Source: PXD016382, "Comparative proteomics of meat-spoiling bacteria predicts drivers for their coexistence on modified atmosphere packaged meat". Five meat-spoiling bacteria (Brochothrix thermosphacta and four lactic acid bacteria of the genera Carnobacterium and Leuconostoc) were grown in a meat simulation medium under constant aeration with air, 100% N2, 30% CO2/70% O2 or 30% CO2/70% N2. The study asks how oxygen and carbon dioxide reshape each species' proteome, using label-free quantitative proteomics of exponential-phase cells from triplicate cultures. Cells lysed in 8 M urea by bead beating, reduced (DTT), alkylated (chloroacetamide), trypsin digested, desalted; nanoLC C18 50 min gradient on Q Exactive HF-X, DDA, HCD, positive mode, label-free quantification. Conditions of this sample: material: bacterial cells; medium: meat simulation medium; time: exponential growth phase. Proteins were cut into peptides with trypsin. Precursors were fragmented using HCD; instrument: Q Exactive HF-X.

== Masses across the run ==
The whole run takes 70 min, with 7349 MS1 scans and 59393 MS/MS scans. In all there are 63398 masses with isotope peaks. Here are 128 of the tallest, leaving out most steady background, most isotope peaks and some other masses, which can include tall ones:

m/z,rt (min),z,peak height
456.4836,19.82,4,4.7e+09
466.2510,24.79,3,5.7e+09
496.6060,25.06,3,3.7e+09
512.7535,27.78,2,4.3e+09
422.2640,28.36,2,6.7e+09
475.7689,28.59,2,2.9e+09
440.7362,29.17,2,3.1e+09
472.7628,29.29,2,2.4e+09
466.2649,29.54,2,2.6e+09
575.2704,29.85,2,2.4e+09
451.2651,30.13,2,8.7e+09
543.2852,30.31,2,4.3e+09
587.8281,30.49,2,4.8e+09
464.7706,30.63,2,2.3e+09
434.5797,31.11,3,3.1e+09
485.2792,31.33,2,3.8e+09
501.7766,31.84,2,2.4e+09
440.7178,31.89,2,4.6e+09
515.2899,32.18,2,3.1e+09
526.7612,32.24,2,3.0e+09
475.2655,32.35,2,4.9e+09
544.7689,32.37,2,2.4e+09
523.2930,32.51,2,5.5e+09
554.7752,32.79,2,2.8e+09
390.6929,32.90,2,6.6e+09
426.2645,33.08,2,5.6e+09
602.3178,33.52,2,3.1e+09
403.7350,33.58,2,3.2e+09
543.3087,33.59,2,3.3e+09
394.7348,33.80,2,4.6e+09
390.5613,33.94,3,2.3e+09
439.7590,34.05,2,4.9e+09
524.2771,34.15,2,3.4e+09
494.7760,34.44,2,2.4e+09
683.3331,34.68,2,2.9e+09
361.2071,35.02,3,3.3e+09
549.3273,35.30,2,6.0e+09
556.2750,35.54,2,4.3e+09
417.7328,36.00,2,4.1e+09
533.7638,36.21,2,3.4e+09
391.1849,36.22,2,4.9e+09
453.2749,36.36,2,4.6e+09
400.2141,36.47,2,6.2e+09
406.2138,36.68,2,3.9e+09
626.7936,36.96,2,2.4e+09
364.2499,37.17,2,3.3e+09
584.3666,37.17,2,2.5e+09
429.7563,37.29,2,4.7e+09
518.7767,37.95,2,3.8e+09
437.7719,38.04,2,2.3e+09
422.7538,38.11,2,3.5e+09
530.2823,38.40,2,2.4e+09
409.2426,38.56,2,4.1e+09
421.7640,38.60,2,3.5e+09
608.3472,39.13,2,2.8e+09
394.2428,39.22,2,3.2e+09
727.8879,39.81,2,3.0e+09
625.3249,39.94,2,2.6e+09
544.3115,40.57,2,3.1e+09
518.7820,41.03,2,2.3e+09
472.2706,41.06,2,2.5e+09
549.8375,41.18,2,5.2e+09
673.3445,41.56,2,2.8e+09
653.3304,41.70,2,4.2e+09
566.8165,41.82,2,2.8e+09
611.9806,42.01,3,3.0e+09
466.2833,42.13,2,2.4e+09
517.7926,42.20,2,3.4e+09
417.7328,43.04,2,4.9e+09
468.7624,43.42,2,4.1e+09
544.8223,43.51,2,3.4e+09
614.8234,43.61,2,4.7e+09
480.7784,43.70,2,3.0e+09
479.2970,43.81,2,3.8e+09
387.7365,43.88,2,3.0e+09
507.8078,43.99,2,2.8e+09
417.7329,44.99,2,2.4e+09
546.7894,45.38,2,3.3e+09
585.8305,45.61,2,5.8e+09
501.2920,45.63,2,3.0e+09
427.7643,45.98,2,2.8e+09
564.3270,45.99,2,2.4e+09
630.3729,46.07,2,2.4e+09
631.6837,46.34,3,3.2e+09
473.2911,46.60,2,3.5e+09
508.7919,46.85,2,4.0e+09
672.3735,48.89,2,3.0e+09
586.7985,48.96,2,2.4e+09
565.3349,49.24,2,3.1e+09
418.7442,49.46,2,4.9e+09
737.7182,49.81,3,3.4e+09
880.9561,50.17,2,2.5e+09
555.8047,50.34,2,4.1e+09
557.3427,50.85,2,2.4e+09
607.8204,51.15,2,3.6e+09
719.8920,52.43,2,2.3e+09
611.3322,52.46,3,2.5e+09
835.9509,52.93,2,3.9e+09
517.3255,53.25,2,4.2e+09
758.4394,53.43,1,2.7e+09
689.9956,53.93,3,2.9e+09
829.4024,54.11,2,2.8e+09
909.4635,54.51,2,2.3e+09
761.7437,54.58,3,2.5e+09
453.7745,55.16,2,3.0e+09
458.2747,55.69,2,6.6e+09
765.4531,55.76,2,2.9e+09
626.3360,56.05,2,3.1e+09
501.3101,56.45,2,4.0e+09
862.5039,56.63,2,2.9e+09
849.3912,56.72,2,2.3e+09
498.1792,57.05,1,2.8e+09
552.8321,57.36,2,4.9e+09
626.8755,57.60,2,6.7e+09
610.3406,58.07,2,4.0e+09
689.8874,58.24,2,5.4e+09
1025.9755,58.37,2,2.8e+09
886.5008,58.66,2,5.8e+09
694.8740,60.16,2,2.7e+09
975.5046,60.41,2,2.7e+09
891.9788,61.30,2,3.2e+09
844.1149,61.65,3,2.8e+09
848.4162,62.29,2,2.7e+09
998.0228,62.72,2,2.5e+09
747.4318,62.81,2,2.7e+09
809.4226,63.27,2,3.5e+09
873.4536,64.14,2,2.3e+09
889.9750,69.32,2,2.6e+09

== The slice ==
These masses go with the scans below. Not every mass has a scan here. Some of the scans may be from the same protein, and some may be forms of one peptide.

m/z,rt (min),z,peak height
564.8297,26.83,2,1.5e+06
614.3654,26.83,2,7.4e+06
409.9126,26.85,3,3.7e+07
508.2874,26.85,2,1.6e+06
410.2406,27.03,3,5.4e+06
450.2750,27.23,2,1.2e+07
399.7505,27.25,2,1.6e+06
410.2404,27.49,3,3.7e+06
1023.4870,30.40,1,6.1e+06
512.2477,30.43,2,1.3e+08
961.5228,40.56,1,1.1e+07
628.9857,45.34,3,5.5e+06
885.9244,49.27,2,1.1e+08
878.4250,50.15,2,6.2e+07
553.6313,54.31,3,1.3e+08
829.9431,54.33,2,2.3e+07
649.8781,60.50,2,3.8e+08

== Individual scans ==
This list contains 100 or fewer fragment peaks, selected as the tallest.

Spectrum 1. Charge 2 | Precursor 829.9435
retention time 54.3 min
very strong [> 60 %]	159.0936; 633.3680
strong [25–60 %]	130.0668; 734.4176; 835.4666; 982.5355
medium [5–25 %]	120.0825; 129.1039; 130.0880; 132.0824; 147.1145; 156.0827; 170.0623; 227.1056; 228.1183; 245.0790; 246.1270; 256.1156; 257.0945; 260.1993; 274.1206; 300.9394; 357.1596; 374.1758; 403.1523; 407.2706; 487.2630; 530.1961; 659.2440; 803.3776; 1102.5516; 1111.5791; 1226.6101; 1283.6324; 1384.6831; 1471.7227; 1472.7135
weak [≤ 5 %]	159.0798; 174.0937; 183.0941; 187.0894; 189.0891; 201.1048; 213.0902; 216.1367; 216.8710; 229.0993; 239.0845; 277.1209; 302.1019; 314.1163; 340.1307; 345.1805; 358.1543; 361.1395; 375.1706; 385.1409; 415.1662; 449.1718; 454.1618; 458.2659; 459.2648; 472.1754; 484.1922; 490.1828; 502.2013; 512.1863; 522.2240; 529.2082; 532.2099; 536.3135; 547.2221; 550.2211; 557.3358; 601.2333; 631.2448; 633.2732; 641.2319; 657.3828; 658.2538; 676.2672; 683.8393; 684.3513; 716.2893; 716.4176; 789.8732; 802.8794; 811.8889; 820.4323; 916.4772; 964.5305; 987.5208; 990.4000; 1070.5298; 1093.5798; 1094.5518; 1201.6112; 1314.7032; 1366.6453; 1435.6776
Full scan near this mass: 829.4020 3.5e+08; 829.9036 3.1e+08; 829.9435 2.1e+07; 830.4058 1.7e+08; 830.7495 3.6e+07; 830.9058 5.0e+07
Peptide matches:
- SKELVDALDALEAER | highly likely
Protein: Transcription termination/antitermination protein NusA (nusA, A0A9Q3SXR6)
Annotation: y(8) (916.4772), y(9) +A (987.5208), y(10) +D (1102.5516), y(11) +V (1201.6112), y(12) +L (1314.7032), b(2) +SK (216.1367), b(3) +E (345.1805), b(4) +L (458.2659), b(5) +V (557.3358)
Likely interfering peptide: WSTGDEFTTPEFIK (2+), giving y(1) (147.1145), y(2) (260.1993), b(2) (274.1206), b(3) (375.1706), y(3) (407.2706), y(4) (536.3135), b(5) (547.2221), y(5) (633.3680), b(6) (676.2672), y(6) (734.4176), y(7) (835.4666), y(8) (982.5355), y(9) (1111.5791), y(10) (1226.6101), y(11) (1283.6324), y(12) (1384.6831)

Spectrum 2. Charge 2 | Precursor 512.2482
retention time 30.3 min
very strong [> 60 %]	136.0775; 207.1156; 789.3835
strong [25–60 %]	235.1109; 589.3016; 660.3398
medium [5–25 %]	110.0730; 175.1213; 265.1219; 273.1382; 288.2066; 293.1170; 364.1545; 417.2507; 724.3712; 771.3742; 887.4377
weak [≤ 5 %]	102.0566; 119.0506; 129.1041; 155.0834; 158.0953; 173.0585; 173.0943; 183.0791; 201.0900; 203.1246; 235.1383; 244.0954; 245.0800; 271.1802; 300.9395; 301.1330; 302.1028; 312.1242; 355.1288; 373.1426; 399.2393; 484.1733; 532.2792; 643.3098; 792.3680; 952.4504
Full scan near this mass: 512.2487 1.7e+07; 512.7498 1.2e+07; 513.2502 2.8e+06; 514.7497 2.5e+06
Peptide matches:
- AYEAGDEIR | almost certain
Protein: Transcription termination/antitermination protein NusA (nusA, A0A9Q3SXR6)
Annotation: y(1) +R (175.1213), y(2) +I (288.2066), y(3) +E (417.2507), y(4) +D (532.2792), y(5) +G (589.3016), y(6) +A (660.3398), y(7) +E (789.3835), y(8) +Y (952.4504), b(2) +AY (235.1109), b(3) +E (364.1545), y(1)-NH3 (158.0953), y(2)-NH3 (271.1802), y(3)-H2O (399.2393), y(6)-NH3 (643.3098), y(7)-H2O (771.3742), a(2) (207.1156), internal GD (173.0585), internal EA-CO (173.0943), internal EA-H2O (183.0791), internal EA (201.0900), internal AGD (244.0954), internal DE (245.0800), internal YE-CO (265.1219), internal YE (293.1170), internal GDE (302.1028), internal EAGD (373.1426), imm. E (102.0566), imm. Y (136.0775)

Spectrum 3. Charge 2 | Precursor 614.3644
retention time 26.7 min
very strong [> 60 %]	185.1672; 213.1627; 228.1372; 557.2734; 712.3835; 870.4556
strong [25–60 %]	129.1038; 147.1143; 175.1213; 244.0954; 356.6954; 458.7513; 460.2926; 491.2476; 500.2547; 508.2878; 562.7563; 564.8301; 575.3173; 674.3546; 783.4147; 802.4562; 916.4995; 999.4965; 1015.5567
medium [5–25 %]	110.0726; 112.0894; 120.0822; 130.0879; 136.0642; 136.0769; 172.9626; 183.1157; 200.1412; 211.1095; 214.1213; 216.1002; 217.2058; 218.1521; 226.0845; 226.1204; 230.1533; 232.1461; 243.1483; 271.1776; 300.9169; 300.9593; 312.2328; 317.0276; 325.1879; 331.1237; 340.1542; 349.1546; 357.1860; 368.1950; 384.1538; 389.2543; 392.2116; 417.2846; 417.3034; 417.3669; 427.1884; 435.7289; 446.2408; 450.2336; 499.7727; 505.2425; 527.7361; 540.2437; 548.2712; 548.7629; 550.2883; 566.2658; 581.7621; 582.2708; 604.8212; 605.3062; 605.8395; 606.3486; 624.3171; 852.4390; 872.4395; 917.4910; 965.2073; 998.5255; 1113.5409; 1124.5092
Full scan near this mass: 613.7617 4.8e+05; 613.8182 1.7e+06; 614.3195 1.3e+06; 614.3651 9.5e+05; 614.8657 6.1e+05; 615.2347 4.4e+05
Peptide matches:
- VLVNKVENNAK | almost certain
Protein: Transcription termination/antitermination protein NusA (nusA, A0A9Q3SXR6)
Annotation: y(1) +K (147.1143), y(2) +A (218.1521), y(4) +NN (446.2408), y(6) +VE (674.3546), y(7) +K (802.4562), y(8) +N (916.4995), y(8)^2 (458.7513), y(9) +V (1015.5567), y(9)^2 (508.2878), y(10)^2 +L (564.8301), b(2) +VL (213.1627), b(3) +V (312.2328), y(1)-H2O (129.1038), y(1)-NH3 (130.0879), y(2)-H2O (200.1412), y(5)-H2O (557.2734), y(8)-NH3^2 (450.2336), y(9)-NH3 (998.5255), y(9)-NH3^2 (499.7727), a(2) (185.1672)

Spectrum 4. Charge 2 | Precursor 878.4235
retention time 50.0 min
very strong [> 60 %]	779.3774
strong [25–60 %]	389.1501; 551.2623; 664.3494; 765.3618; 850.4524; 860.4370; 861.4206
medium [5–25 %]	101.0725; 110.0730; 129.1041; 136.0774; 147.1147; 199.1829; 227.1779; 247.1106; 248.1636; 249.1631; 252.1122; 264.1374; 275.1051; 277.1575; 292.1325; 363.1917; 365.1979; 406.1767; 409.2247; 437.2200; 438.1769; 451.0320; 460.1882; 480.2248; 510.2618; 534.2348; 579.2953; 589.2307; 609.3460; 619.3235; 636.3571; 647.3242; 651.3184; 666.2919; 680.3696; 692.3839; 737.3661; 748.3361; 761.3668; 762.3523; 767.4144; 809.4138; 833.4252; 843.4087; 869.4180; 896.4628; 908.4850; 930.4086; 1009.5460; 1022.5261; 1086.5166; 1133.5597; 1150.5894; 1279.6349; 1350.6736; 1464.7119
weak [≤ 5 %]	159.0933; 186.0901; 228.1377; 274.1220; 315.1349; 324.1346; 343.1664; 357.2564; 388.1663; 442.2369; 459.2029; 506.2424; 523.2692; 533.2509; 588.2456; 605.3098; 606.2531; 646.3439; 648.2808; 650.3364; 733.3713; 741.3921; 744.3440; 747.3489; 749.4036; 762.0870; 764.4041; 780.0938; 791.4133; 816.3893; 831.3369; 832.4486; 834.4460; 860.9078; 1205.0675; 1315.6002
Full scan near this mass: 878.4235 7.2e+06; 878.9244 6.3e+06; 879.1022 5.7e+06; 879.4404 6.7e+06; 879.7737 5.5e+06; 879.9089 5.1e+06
Peptide matches:
- QYNAEQNVEAVFDTK | almost certain
Protein: Transcription termination/antitermination protein NusA (nusA, A0A9Q3SXR6)
Annotation: y(1) +K (147.1147), y(2) +T (248.1636), y(3) +D (363.1917), y(4) +F (510.2618), y(6) +AV (680.3696), y(7) +E (809.4138), y(8) +V (908.4850), y(9) +N (1022.5261), y(10) +Q (1150.5894), y(11) +E (1279.6349), y(12) +A (1350.6736), y(13) +N (1464.7119), b(2) +QY (292.1325), b(3) +N (406.1767), b(5) +AE (606.2531), y(1)-H2O (129.1041), y(10)-NH3 (1133.5597), b(2)-H2O (274.1220), b(2)-NH3 (275.1051), b(3)-H2O (388.1663), b(3)-NH3 (389.1501), b(4)-H2O (459.2029), b(4)-NH3 (460.1882), b(5)-H2O (588.2456), b(5)-NH3 (589.2307), b(7)-NH3 (831.3369), b(8)-NH3 (930.4086), a(1) (101.0725), a(2) (264.1374), p-H2O^2 (869.4180), internal NAE (315.1349), internal NVE (343.1664), imm. Y (136.0774)

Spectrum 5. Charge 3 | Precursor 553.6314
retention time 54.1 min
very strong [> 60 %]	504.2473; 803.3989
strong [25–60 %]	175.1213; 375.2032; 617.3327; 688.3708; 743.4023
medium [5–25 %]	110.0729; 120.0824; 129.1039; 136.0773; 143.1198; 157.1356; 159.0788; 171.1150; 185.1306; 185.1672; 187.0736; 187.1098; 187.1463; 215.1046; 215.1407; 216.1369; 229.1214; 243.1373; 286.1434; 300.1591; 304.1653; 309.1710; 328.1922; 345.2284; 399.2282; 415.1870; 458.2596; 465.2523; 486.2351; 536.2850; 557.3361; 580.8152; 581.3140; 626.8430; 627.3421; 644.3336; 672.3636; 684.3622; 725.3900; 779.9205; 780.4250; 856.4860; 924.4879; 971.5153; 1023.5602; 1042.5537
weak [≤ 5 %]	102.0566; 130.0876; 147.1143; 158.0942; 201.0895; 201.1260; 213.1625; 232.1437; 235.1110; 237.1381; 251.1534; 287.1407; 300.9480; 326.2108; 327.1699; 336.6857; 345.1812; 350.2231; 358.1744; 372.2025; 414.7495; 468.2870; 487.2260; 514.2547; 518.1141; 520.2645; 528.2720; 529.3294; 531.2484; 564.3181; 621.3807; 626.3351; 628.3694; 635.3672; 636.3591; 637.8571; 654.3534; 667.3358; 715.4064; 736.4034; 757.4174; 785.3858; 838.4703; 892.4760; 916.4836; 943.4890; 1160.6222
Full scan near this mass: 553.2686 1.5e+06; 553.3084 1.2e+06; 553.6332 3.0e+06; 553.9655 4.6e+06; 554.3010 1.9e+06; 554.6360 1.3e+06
Same neutral mass as scan 1, in a different charge state and at about the same time. The peaks in common include that scan's b(2), b(3), b(5) and y(8).
Peptide matches:
- SKELVDALDALEAER | almost certain
Protein: Transcription termination/antitermination protein NusA (nusA, A0A9Q3SXR6)
Annotation: y(1) +R (175.1213), y(2) +E (304.1653), y(3) +A (375.2032), y(4) +E (504.2473), y(5) +L (617.3327), y(5)^2 (309.1710), y(6) +A (688.3708), y(7) +D (803.3989), y(8) +L (916.4836), b(2) +SK (216.1369), b(3) +E (345.1812), b(5) +LV (557.3361), b(6) +D (672.3636), b(6)^2 (336.6857), b(7) +A (743.4023), b(7)^2 (372.2025), b(8) +L (856.4860), b(9) +D (971.5153), b(10) +A (1042.5537), y(1)-NH3 (158.0942), y(2)-NH3 (287.1407), y(3)-NH3 (358.1744), y(4)-H2O (486.2351), y(7)-H2O (785.3858), b(3)-H2O (327.1699), b(6)-H2O (654.3534), b(7)-H2O (725.3900), b(8)-H2O (838.4703), a(7) (715.4064), internal AL-CO (157.1356), internal DA-CO (159.0788), internal AL (185.1306), internal LV-CO (185.1672), internal DA (187.0736), internal VD-CO (187.1098), internal EA (201.0895), internal LD-CO (201.1260), internal LV (213.1625), internal VD (215.1046), internal EL-CO (215.1407), internal LD (229.1214), internal EL (243.1373), internal VDA (286.1434), internal DAL (300.1591), internal LVD (328.1922), internal LVDA (399.2282), internal DALD (415.1870), imm. E (102.0566)

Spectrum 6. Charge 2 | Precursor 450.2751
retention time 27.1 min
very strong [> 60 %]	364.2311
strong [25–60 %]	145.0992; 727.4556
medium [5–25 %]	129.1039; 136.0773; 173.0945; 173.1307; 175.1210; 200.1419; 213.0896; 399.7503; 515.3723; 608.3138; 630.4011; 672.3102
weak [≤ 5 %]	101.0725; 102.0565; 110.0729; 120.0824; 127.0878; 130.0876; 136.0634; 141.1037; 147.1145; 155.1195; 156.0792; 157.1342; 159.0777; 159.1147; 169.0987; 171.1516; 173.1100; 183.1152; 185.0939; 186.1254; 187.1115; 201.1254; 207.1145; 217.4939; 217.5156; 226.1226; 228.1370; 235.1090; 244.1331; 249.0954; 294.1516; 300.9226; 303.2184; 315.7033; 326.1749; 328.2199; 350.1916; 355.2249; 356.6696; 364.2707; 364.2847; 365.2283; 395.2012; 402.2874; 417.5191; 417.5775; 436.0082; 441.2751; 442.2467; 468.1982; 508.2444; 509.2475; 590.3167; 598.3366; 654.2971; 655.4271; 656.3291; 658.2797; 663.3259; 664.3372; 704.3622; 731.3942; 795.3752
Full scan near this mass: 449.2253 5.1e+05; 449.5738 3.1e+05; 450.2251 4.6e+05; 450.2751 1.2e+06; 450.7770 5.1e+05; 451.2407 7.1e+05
Peptide matches:
- TAPDLVKR | almost certain
Protein: Transcription termination/antitermination protein NusA (nusA, A0A9Q3SXR6)
Annotation: y(1) +R (175.1210), y(2) +K (303.2184), y(3) +V (402.2874), y(4) +L (515.3723), y(5) +D (630.4011), y(5)^2 (315.7033), y(6) +P (727.4556), y(6)^2 (364.2311), y(7)^2 +A (399.7503), b(2) +TA (173.0945), y(6)-H2O^2 (355.2249), a(2) (145.0992), internal AP-CO (141.1037), internal AP (169.0987), internal PD-CO (185.0939), internal PD (213.0896), internal PDL (326.1749)

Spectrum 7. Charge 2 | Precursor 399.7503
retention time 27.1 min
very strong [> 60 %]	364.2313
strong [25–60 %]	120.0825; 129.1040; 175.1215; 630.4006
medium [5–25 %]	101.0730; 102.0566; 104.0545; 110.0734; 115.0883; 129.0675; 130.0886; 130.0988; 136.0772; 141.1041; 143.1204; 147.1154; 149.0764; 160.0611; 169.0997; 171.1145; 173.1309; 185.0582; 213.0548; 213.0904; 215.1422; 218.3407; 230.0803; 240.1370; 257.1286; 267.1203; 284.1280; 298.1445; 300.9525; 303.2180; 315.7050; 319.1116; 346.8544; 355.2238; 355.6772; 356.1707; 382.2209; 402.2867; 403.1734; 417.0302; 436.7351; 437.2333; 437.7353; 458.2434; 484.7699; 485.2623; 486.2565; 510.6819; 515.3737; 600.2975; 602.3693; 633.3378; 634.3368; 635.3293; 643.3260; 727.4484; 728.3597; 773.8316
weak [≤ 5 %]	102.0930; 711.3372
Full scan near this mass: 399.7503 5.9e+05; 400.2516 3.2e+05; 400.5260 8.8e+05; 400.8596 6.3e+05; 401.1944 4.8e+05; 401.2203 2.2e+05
Against scan 6, this peptide measures about 101.05 Da lighter. The two peak together, so the shorter may have broken off the longer in the ion source. Shared peaks include that scan's y(1), y(2), y(3), y(4), y(5), y(5)^2 and y(6)^2.
Peptide matches:
- APDLVKR | almost certain
Protein: Transcription termination/antitermination protein NusA (nusA, A0A9Q3SXR6)
Annotation: y(1) +R (175.1215), y(2) +K (303.2180), y(3) +V (402.2867), y(4) +L (515.3737), y(5) +D (630.4006), y(5)^2 (315.7050), y(6)^2 +P (364.2313), b(2) +AP (169.0997), b(3) +D (284.1280), y(6)-H2O^2 (355.2238), a(2) (141.1041)

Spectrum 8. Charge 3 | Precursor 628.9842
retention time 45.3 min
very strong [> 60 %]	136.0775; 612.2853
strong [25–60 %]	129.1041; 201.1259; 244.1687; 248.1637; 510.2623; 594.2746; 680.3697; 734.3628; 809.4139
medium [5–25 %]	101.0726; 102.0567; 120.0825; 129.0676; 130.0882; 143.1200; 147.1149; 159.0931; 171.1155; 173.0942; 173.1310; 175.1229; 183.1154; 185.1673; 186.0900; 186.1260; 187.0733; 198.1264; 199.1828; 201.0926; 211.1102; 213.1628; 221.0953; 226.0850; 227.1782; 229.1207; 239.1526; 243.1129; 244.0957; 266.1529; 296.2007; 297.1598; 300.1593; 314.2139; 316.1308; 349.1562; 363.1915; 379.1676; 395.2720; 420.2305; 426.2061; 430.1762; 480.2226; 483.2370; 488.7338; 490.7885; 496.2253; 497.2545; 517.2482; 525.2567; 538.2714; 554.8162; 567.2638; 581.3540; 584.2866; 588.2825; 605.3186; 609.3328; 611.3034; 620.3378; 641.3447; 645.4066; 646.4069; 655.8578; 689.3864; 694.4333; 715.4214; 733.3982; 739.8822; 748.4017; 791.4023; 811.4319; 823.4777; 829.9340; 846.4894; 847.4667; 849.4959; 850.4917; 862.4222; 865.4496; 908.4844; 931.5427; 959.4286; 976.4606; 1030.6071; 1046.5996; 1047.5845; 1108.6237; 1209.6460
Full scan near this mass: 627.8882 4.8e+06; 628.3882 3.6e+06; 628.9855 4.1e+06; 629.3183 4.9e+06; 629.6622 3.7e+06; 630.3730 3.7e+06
Peptide matches:
- KQYNAEQNVEAVFDTK via the M+1 peak | almost certain
Protein: Transcription termination/antitermination protein NusA (nusA, A0A9Q3SXR6)
Annotation: y(1) +K (147.1149), y(2) +T (248.1637), y(3) +D (363.1915), y(4) +F (510.2623), y(5) +V (609.3328), y(6) +A (680.3697), y(7) +E (809.4139), y(8) +V (908.4844), b(3) +KQY (420.2305), b(6) +NAE (734.3628), b(7) +Q (862.4222), b(8) +N (976.4606), b(8)^2 (488.7338), b(9)^2 +V (538.2714), y(1)-H2O (129.1041), y(1)-NH3 (130.0882), y(3)-H2O^2 (173.0942), y(7)-H2O (791.4023), b(2)-H2O (239.1526), b(4)-NH3 (517.2482), b(5)-NH3 (588.2825), b(8)-NH3 (959.4286), b(8)-NH3^2 (480.2226), b(10)-NH3^2 (594.2746), internal VEA (300.1593), internal YNA (349.1562), imm. Q (101.0726), imm. E (102.0567), imm. F (120.0825), imm. Y (136.0775)

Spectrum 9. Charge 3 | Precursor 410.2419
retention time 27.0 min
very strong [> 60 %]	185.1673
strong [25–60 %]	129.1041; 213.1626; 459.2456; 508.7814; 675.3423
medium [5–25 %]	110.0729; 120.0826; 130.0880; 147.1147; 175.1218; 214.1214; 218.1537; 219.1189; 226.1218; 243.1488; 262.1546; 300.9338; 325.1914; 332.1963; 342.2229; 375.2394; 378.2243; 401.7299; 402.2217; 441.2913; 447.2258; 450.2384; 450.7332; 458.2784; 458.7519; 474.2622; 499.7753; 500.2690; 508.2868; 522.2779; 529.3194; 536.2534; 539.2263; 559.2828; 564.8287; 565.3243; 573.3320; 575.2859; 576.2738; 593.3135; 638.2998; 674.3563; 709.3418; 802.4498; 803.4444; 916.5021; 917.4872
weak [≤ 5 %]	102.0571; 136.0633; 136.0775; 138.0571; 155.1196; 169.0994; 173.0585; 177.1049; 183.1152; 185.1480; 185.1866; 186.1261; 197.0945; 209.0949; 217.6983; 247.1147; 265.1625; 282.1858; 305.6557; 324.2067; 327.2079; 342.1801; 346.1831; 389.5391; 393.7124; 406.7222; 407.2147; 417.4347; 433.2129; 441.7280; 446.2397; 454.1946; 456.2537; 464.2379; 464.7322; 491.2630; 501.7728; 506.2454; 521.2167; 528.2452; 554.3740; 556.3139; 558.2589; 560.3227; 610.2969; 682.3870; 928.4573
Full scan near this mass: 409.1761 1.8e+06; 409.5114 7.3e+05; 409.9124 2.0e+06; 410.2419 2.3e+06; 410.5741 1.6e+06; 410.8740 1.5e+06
Compared with scan 3, this peptide measures about 0.99 Da heavier. The peaks in common include that scan's b(2), y(1) and y(2). Moved by the same mass, divided by the ion's charge: scan 3's y(4) to 447.2258, y(6) to 675.3423, y(7) to 803.4444, y(8) to 917.4872, y(8)^2 to 459.2456.
Peptide matches:
- VLVNKVEN(+0.98)NAK | about even
- VLVNKVENNAK via the M+1 peak | less likely
- VLVN(+0.98)KVENNAK | less likely
Protein: Transcription termination/antitermination protein NusA (nusA, A0A9Q3SXR6)
Annotation under the best match: y(1) +K (147.1147), y(2) +A (218.1537), y(3) +N (332.1963), y(4) +N(+0.98) (447.2258), y(5) +E (576.2738), y(6) +V (675.3423), y(7) +K (803.4444), y(7)^2 (402.2217), y(8) +N (917.4872), y(8)^2 (459.2456), y(9)^2 +V (508.7814), y(10)^2 +L (565.3243), b(2) +VL (213.1626), b(5) +VNK (554.3740), y(1)-H2O (129.1041), y(1)-NH3 (130.0880), y(5)-H2O (558.2589), y(7)-NH3^2 (393.7124), y(8)-H2O^2 (450.2384), y(8)-NH3^2 (450.7332), y(9)-H2O^2 (499.7753), y(9)-NH3^2 (500.2690), y(10)-H2O^2 (556.3139), a(2) (185.1673), internal LVN (327.2079), internal VNKV (441.2913), imm. E (102.0571)

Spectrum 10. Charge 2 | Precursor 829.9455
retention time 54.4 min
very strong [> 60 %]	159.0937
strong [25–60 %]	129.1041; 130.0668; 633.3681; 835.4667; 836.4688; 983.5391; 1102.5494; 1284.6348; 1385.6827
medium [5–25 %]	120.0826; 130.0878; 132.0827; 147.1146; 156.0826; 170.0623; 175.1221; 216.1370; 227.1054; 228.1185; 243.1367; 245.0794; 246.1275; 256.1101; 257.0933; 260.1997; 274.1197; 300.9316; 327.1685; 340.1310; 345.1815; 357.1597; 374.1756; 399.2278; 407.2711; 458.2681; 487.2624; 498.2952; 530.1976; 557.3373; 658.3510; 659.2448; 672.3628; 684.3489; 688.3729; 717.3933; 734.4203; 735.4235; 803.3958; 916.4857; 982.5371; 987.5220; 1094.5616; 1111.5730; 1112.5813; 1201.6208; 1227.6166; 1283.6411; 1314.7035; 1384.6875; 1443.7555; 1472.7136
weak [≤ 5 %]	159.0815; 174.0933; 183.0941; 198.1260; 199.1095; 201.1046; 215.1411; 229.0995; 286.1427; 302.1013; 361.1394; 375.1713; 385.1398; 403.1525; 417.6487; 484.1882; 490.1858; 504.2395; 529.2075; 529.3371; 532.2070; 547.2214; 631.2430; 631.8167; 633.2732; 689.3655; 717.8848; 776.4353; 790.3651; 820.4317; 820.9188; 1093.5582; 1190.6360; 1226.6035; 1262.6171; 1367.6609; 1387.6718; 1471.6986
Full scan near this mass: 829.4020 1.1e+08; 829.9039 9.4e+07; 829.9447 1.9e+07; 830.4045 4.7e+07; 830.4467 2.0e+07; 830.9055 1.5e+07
The same precursor as scan 1 and at about the same time. Shared peaks include that scan's b(3), b(4), b(5), y(8), y(9), y(10), y(11) and y(12).
Peptide matches:
- SKELVDALDALEAER | almost certain
Protein: Transcription termination/antitermination protein NusA (nusA, A0A9Q3SXR6)
Annotation: y(1) +R (175.1221), y(4) +EAE (504.2395), y(6) +AL (688.3729), y(7) +D (803.3958), y(8) +L (916.4857), y(9) +A (987.5220), y(10) +D (1102.5494), y(11) +V (1201.6208), y(12) +L (1314.7035), y(13) +E (1443.7555), b(2) +SK (216.1370), b(3) +E (345.1815), b(4) +L (458.2681), b(5) +V (557.3373), b(6) +D (672.3628), b(2)-H2O (198.1260), b(2)-NH3 (199.1095), b(3)-H2O (327.1685), a(5) (529.3371)
Likely interfering peptide: WSTGDEFTTPEFIK (2+), giving y(1) (147.1146), y(2) (260.1997), b(2) (274.1197), b(3) (375.1713), y(3) (407.2711), b(5) (547.2214), y(5) (633.3681), y(6) (734.4203), y(7) (835.4667), y(8) (982.5371), y(10) (1226.6035), y(12) (1384.6875)

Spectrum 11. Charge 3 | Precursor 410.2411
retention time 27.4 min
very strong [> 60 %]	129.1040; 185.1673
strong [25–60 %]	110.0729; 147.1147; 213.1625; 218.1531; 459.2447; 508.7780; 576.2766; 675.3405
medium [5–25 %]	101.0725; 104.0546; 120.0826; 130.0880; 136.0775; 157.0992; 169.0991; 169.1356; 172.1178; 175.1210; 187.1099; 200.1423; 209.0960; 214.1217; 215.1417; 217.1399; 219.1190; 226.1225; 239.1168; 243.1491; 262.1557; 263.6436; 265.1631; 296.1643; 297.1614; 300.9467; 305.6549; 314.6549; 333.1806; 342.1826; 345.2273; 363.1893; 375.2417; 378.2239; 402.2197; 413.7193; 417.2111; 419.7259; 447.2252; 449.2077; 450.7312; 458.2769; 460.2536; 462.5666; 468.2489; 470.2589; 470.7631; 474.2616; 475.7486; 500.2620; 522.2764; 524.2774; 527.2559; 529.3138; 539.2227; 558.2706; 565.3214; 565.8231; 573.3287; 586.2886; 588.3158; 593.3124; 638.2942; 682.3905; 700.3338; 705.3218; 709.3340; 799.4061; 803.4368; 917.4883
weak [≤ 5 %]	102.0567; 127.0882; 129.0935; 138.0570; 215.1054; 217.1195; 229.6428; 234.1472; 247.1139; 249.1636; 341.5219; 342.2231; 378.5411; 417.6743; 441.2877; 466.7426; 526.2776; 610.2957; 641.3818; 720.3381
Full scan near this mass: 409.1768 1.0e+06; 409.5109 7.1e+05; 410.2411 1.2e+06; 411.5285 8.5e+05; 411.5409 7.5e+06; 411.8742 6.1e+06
Relative to scan 3, the neutral mass is about 0.99 Da heavier. Shared peaks include scan 3's b(2), y(1) and y(2). Shifted by that mass, divided by the ion's charge: that scan's y(4) to 447.2252, y(6) to 675.3405, y(7) to 803.4368, y(8) to 917.4883, y(8)^2 to 459.2447.
Peptide matches:
- VLVNKVENN(+0.98)AK | highly likely
Protein: Transcription termination/antitermination protein NusA (nusA, A0A9Q3SXR6)
Annotation: y(1) +K (147.1147), y(2) +A (218.1531), y(3) +N(+0.98) (333.1806), y(4) +N (447.2252), y(6) +VE (675.3405), y(7) +K (803.4368), y(7)^2 (402.2197), y(8) +N (917.4883), y(8)^2 (459.2447), y(9)^2 +V (508.7780), y(10)^2 +L (565.3214), b(2) +VL (213.1625), y(1)-H2O (129.1040), y(1)-NH3 (130.0880), y(2)-H2O (200.1423), y(8)-NH3^2 (450.7312), y(9)-NH3^2 (500.2620), a(2) (185.1673), internal VNKV (441.2877), imm. E (102.0567), y(10)^2 iso1 (565.8231)

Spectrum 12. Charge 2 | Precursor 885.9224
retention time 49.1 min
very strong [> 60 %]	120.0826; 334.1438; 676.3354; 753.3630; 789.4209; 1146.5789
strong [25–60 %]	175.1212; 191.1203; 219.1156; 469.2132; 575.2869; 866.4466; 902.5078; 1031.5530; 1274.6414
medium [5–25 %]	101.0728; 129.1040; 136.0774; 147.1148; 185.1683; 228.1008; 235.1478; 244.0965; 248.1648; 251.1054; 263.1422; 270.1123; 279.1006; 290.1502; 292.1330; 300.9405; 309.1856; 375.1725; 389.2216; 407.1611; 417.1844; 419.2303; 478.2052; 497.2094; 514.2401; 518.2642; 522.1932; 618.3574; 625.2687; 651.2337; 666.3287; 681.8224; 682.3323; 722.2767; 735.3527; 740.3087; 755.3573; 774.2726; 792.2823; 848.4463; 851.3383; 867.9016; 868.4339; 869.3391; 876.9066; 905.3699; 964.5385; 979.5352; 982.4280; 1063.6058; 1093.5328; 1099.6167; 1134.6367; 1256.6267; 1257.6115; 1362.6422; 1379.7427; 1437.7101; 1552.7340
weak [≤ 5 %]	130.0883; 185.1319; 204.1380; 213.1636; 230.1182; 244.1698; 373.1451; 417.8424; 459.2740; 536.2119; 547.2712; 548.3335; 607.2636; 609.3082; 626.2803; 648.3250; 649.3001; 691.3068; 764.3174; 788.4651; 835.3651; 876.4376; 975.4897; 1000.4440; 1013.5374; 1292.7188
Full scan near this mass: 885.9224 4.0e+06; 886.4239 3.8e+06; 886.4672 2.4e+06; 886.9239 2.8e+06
Peptide matches:
- FADYQDEIITGEVDR | almost certain
Protein: Transcription termination/antitermination protein NusA (nusA, A0A9Q3SXR6)
Annotation: y(1) +R (175.1212), y(2) +D (290.1502), y(3) +V (389.2216), y(4) +E (518.2642), y(5) +G (575.2869), y(6) +T (676.3354), y(7) +I (789.4209), y(8) +I (902.5078), y(9) +E (1031.5530), y(10) +D (1146.5789), y(11) +Q (1274.6414), y(12) +Y (1437.7101), y(13) +D (1552.7340), b(2) +FA (219.1156), b(3) +D (334.1438), b(4) +Y (497.2094), b(5) +Q (625.2687), b(7) +DE (869.3391), b(8) +I (982.4280), y(9)-H2O (1013.5374), y(11)-H2O (1256.6267), y(11)-NH3 (1257.6115), b(5)-H2O (607.2636), b(7)-H2O (851.3383), a(2) (191.1203), a(4) (469.2132), internal QD (244.0965), internal DY-CO (251.1054), internal DY (279.1006), internal YQ (292.1330), internal DYQ (407.1611), internal DYQD (522.1932), imm. Q (101.0728), imm. F (120.0826), imm. Y (136.0774)

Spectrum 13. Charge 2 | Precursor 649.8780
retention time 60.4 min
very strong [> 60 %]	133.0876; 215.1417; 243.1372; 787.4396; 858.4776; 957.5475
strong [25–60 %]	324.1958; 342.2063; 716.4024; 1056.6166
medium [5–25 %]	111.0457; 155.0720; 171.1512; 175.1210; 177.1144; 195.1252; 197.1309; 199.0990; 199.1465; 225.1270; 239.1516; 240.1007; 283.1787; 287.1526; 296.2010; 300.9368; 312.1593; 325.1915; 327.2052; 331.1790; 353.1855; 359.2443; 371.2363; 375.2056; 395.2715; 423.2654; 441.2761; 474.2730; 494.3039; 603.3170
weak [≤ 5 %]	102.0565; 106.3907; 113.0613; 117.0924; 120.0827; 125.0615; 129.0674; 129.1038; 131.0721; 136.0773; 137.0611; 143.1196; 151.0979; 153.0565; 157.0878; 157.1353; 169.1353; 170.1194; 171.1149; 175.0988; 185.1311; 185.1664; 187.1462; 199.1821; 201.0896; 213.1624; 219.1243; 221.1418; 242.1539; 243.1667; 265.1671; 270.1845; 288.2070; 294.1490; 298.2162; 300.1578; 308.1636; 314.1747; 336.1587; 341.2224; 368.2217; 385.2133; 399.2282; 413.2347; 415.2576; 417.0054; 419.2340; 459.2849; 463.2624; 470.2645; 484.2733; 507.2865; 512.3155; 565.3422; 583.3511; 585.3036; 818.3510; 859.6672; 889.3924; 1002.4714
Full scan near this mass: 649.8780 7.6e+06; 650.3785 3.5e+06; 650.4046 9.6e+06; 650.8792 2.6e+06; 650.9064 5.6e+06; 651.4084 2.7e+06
Peptide matches:
- EIVVAALEDALR | almost certain
Protein: Transcription termination/antitermination protein NusA (nusA, A0A9Q3SXR6)
Annotation: y(1) +R (175.1210), y(2) +L (288.2070), y(3) +A (359.2443), y(4) +D (474.2730), y(5) +E (603.3170), y(6) +L (716.4024), y(7) +A (787.4396), y(8) +A (858.4776), y(9) +V (957.5475), y(10) +V (1056.6166), b(2) +EI (243.1372), b(3) +V (342.2063), b(4) +V (441.2761), b(5) +A (512.3155), b(6) +A (583.3511), y(5)-H2O (585.3036), b(2)-H2O (225.1270), b(3)-H2O (324.1958), b(4)-H2O (423.2654), b(5)-H2O (494.3039), b(6)-H2O (565.3422), a(1) (102.0565), a(2) (215.1417), internal VA-CO (143.1196), internal VA (171.1149), internal VV-CO (171.1512), internal IV-CO (185.1664), internal VV (199.1465), internal IV (213.1624), internal VAA (242.1539), internal VVA (270.1845), internal DAL (300.1578), internal ALE (314.1747), internal VVAA (341.2224), internal AALE (385.2133)
Likely interfering peptide: AILLAYFDDMK (2+), giving b(2) (185.1311), b(3) (298.2162), y(6) (818.3510), y(7) (889.3924), y(8) (1002.4714)

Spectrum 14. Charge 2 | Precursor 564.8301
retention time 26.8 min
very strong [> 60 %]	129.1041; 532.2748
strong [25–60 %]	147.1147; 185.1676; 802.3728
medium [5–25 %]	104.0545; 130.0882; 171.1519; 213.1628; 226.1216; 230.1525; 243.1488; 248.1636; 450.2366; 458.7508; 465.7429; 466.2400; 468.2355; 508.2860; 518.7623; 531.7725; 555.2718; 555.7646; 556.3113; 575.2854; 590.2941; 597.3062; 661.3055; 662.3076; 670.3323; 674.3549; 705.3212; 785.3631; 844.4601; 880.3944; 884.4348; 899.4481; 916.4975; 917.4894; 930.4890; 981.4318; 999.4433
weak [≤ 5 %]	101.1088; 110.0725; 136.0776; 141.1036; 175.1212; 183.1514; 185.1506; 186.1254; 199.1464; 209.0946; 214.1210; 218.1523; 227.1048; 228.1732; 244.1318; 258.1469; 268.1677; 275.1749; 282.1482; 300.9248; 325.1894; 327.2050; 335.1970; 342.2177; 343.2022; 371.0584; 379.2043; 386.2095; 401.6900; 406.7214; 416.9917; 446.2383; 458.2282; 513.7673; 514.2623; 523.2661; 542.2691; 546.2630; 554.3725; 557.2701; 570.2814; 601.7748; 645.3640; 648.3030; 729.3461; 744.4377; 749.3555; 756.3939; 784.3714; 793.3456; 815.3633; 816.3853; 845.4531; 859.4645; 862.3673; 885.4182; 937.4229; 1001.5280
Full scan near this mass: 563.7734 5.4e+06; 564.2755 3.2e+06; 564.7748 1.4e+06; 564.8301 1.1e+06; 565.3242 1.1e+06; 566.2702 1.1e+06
Against scan 3, the neutral mass is about 99.07 Da lighter. The two peak together, so the shorter may have broken off the longer in the ion source. The peaks in common include scan 3's y(1), y(2), y(4), y(6), y(8), y(8)^2 and y(9)^2. Shifted by that mass: that scan's b(3) to 213.1628 (b(2) here).
Peptide matches:
- LVNKVENNAK | almost certain
Protein: Transcription termination/antitermination protein NusA (nusA, A0A9Q3SXR6)
Annotation: y(1) +K (147.1147), y(2) +A (218.1523), y(4) +NN (446.2383), y(5) +E (575.2854), y(6) +V (674.3549), y(8) +NK (916.4975), y(8)^2 (458.7508), y(9)^2 +V (508.2860), b(2) +LV (213.1628), b(3) +N (327.2050), b(5) +KV (554.3725), y(1)-H2O (129.1041), y(1)-NH3 (130.0882), y(5)-H2O (557.2701), y(8)-NH3^2 (450.2366), a(2) (185.1676), p-NH3^2 (556.3113), internal VNK (342.2177), imm. K (101.1088)

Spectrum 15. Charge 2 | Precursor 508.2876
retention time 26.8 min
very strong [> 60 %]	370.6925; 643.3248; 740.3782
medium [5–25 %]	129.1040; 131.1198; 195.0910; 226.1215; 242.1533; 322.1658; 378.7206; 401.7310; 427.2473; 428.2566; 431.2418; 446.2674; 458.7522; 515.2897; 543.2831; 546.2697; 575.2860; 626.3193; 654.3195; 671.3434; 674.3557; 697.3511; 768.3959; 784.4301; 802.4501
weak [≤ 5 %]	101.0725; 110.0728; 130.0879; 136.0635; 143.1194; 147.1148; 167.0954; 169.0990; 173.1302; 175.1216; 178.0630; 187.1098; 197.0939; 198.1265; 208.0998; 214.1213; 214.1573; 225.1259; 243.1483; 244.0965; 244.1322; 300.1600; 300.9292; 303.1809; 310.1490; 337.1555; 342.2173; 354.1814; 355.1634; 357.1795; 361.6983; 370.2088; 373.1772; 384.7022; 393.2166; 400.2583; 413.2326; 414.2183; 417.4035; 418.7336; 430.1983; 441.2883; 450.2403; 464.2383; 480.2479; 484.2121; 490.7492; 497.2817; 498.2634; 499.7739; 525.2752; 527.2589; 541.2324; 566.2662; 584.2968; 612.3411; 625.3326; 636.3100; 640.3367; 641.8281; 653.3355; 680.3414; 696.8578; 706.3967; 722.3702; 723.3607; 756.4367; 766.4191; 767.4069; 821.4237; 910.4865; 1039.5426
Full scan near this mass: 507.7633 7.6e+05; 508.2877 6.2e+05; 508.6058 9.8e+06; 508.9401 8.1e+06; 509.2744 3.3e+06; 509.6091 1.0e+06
Against scan 14, this peptide measures about 113.09 Da lighter. The two peak together, so the shorter may have broken off the longer in the ion source. Shared peaks include that scan's y(1), y(5), y(6) and y(8)^2. Shifted by that mass: scan 14's b(3) to 214.1213 (b(2) here), b(5) to 441.2883 (b(4) here).
Peptide matches:
- VNKVENNAK | more likely than not
Protein: Transcription termination/antitermination protein NusA (nusA, A0A9Q3SXR6), if the peptide is right
Annotation: y(1) +K (147.1148), y(5) (575.2860), y(6) +V (674.3557), y(7) +K (802.4501), y(7)^2 (401.7310), y(8)^2 +N (458.7522), b(2) +VN (214.1213), b(3) +K (342.2173), b(4) +V (441.2883), y(1)-H2O (129.1040), y(1)-NH3 (130.0879), y(7)-NH3^2 (393.2166), y(8)-NH3^2 (450.2403), b(2)-NH3 (197.0939), p-NH3^2 (499.7739)

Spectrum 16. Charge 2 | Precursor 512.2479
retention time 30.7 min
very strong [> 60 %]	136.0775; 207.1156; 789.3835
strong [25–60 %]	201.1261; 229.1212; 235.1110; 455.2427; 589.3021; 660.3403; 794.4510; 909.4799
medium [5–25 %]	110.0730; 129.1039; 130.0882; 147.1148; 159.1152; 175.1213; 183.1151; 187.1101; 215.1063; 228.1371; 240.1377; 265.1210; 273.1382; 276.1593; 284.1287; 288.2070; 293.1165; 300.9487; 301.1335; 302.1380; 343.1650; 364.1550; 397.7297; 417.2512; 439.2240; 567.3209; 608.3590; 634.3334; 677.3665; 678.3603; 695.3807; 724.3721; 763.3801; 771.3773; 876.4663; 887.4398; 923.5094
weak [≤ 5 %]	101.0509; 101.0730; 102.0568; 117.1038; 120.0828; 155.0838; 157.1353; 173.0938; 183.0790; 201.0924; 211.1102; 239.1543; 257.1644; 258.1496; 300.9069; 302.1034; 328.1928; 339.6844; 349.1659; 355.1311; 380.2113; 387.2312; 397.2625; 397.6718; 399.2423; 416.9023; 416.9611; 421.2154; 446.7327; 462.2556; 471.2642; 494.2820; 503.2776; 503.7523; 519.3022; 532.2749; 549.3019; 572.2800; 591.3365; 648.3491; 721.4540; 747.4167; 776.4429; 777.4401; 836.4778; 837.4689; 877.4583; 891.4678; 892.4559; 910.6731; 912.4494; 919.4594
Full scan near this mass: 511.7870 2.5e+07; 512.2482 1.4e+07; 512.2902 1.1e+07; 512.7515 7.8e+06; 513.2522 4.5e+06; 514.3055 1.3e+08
The same precursor as scan 2 and at about the same time. Shared peaks include that scan's b(3), y(1), y(2), y(3), y(4), y(5), y(6) and y(7).
Peptide matches:
- AYEAGDEIR | almost certain
Protein: Transcription termination/antitermination protein NusA (nusA, A0A9Q3SXR6)
Annotation: y(1) +R (175.1213), y(2) +I (288.2070), y(3) +E (417.2512), y(4) +D (532.2749), y(5) +G (589.3021), y(6) +A (660.3403), y(7) +E (789.3835), b(2) +AY (235.1110), b(3) +E (364.1550), y(3)-H2O (399.2423), y(5)-NH3 (572.2800), y(7)-H2O (771.3773), a(2) (207.1156), internal GDE (302.1034), imm. E (102.0568), imm. Y (136.0775)

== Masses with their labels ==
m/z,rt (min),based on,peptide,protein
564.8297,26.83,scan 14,LVNKVENNAK,nusA
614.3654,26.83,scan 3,VLVNKVENNAK,nusA
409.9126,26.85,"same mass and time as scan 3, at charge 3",VLVNKVENNAK,nusA
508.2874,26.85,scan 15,VNKVENNAK (uncertain),"nusA, if the peptide is right"
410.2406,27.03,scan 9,VLVNKVEN(+0.98)NAK (modification uncertain),nusA
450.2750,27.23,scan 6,TAPDLVKR,nusA
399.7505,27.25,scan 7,APDLVKR,nusA
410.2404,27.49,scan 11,VLVNKVENN(+0.98)AK,nusA
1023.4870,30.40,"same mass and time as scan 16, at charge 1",AYEAGDEIR,nusA
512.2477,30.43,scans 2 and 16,AYEAGDEIR,nusA
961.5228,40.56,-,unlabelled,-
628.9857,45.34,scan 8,KQYNAEQNVEAVFDTK via the M+1 peak,nusA
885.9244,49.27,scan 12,FADYQDEIITGEVDR,nusA
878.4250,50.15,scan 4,QYNAEQNVEAVFDTK,nusA
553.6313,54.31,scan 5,SKELVDALDALEAER,nusA
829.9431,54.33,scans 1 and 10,SKELVDALDALEAER,nusA
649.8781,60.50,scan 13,EIVVAALEDALR,nusA

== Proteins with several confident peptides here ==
- Scans 1, 2, 3, 4, 5, 6, 7, 8, 9, 10, 11, 12, 13, 14 and 16: 10 peptides of Transcription termination/antitermination protein NusA (nusA, A0A9Q3SXR6). These scans cover residues 2-16, 21-32, 37-52, 88-96, 132-146, 183-193 and 202-209 of its 363 residues. Scan 15 may belong here too.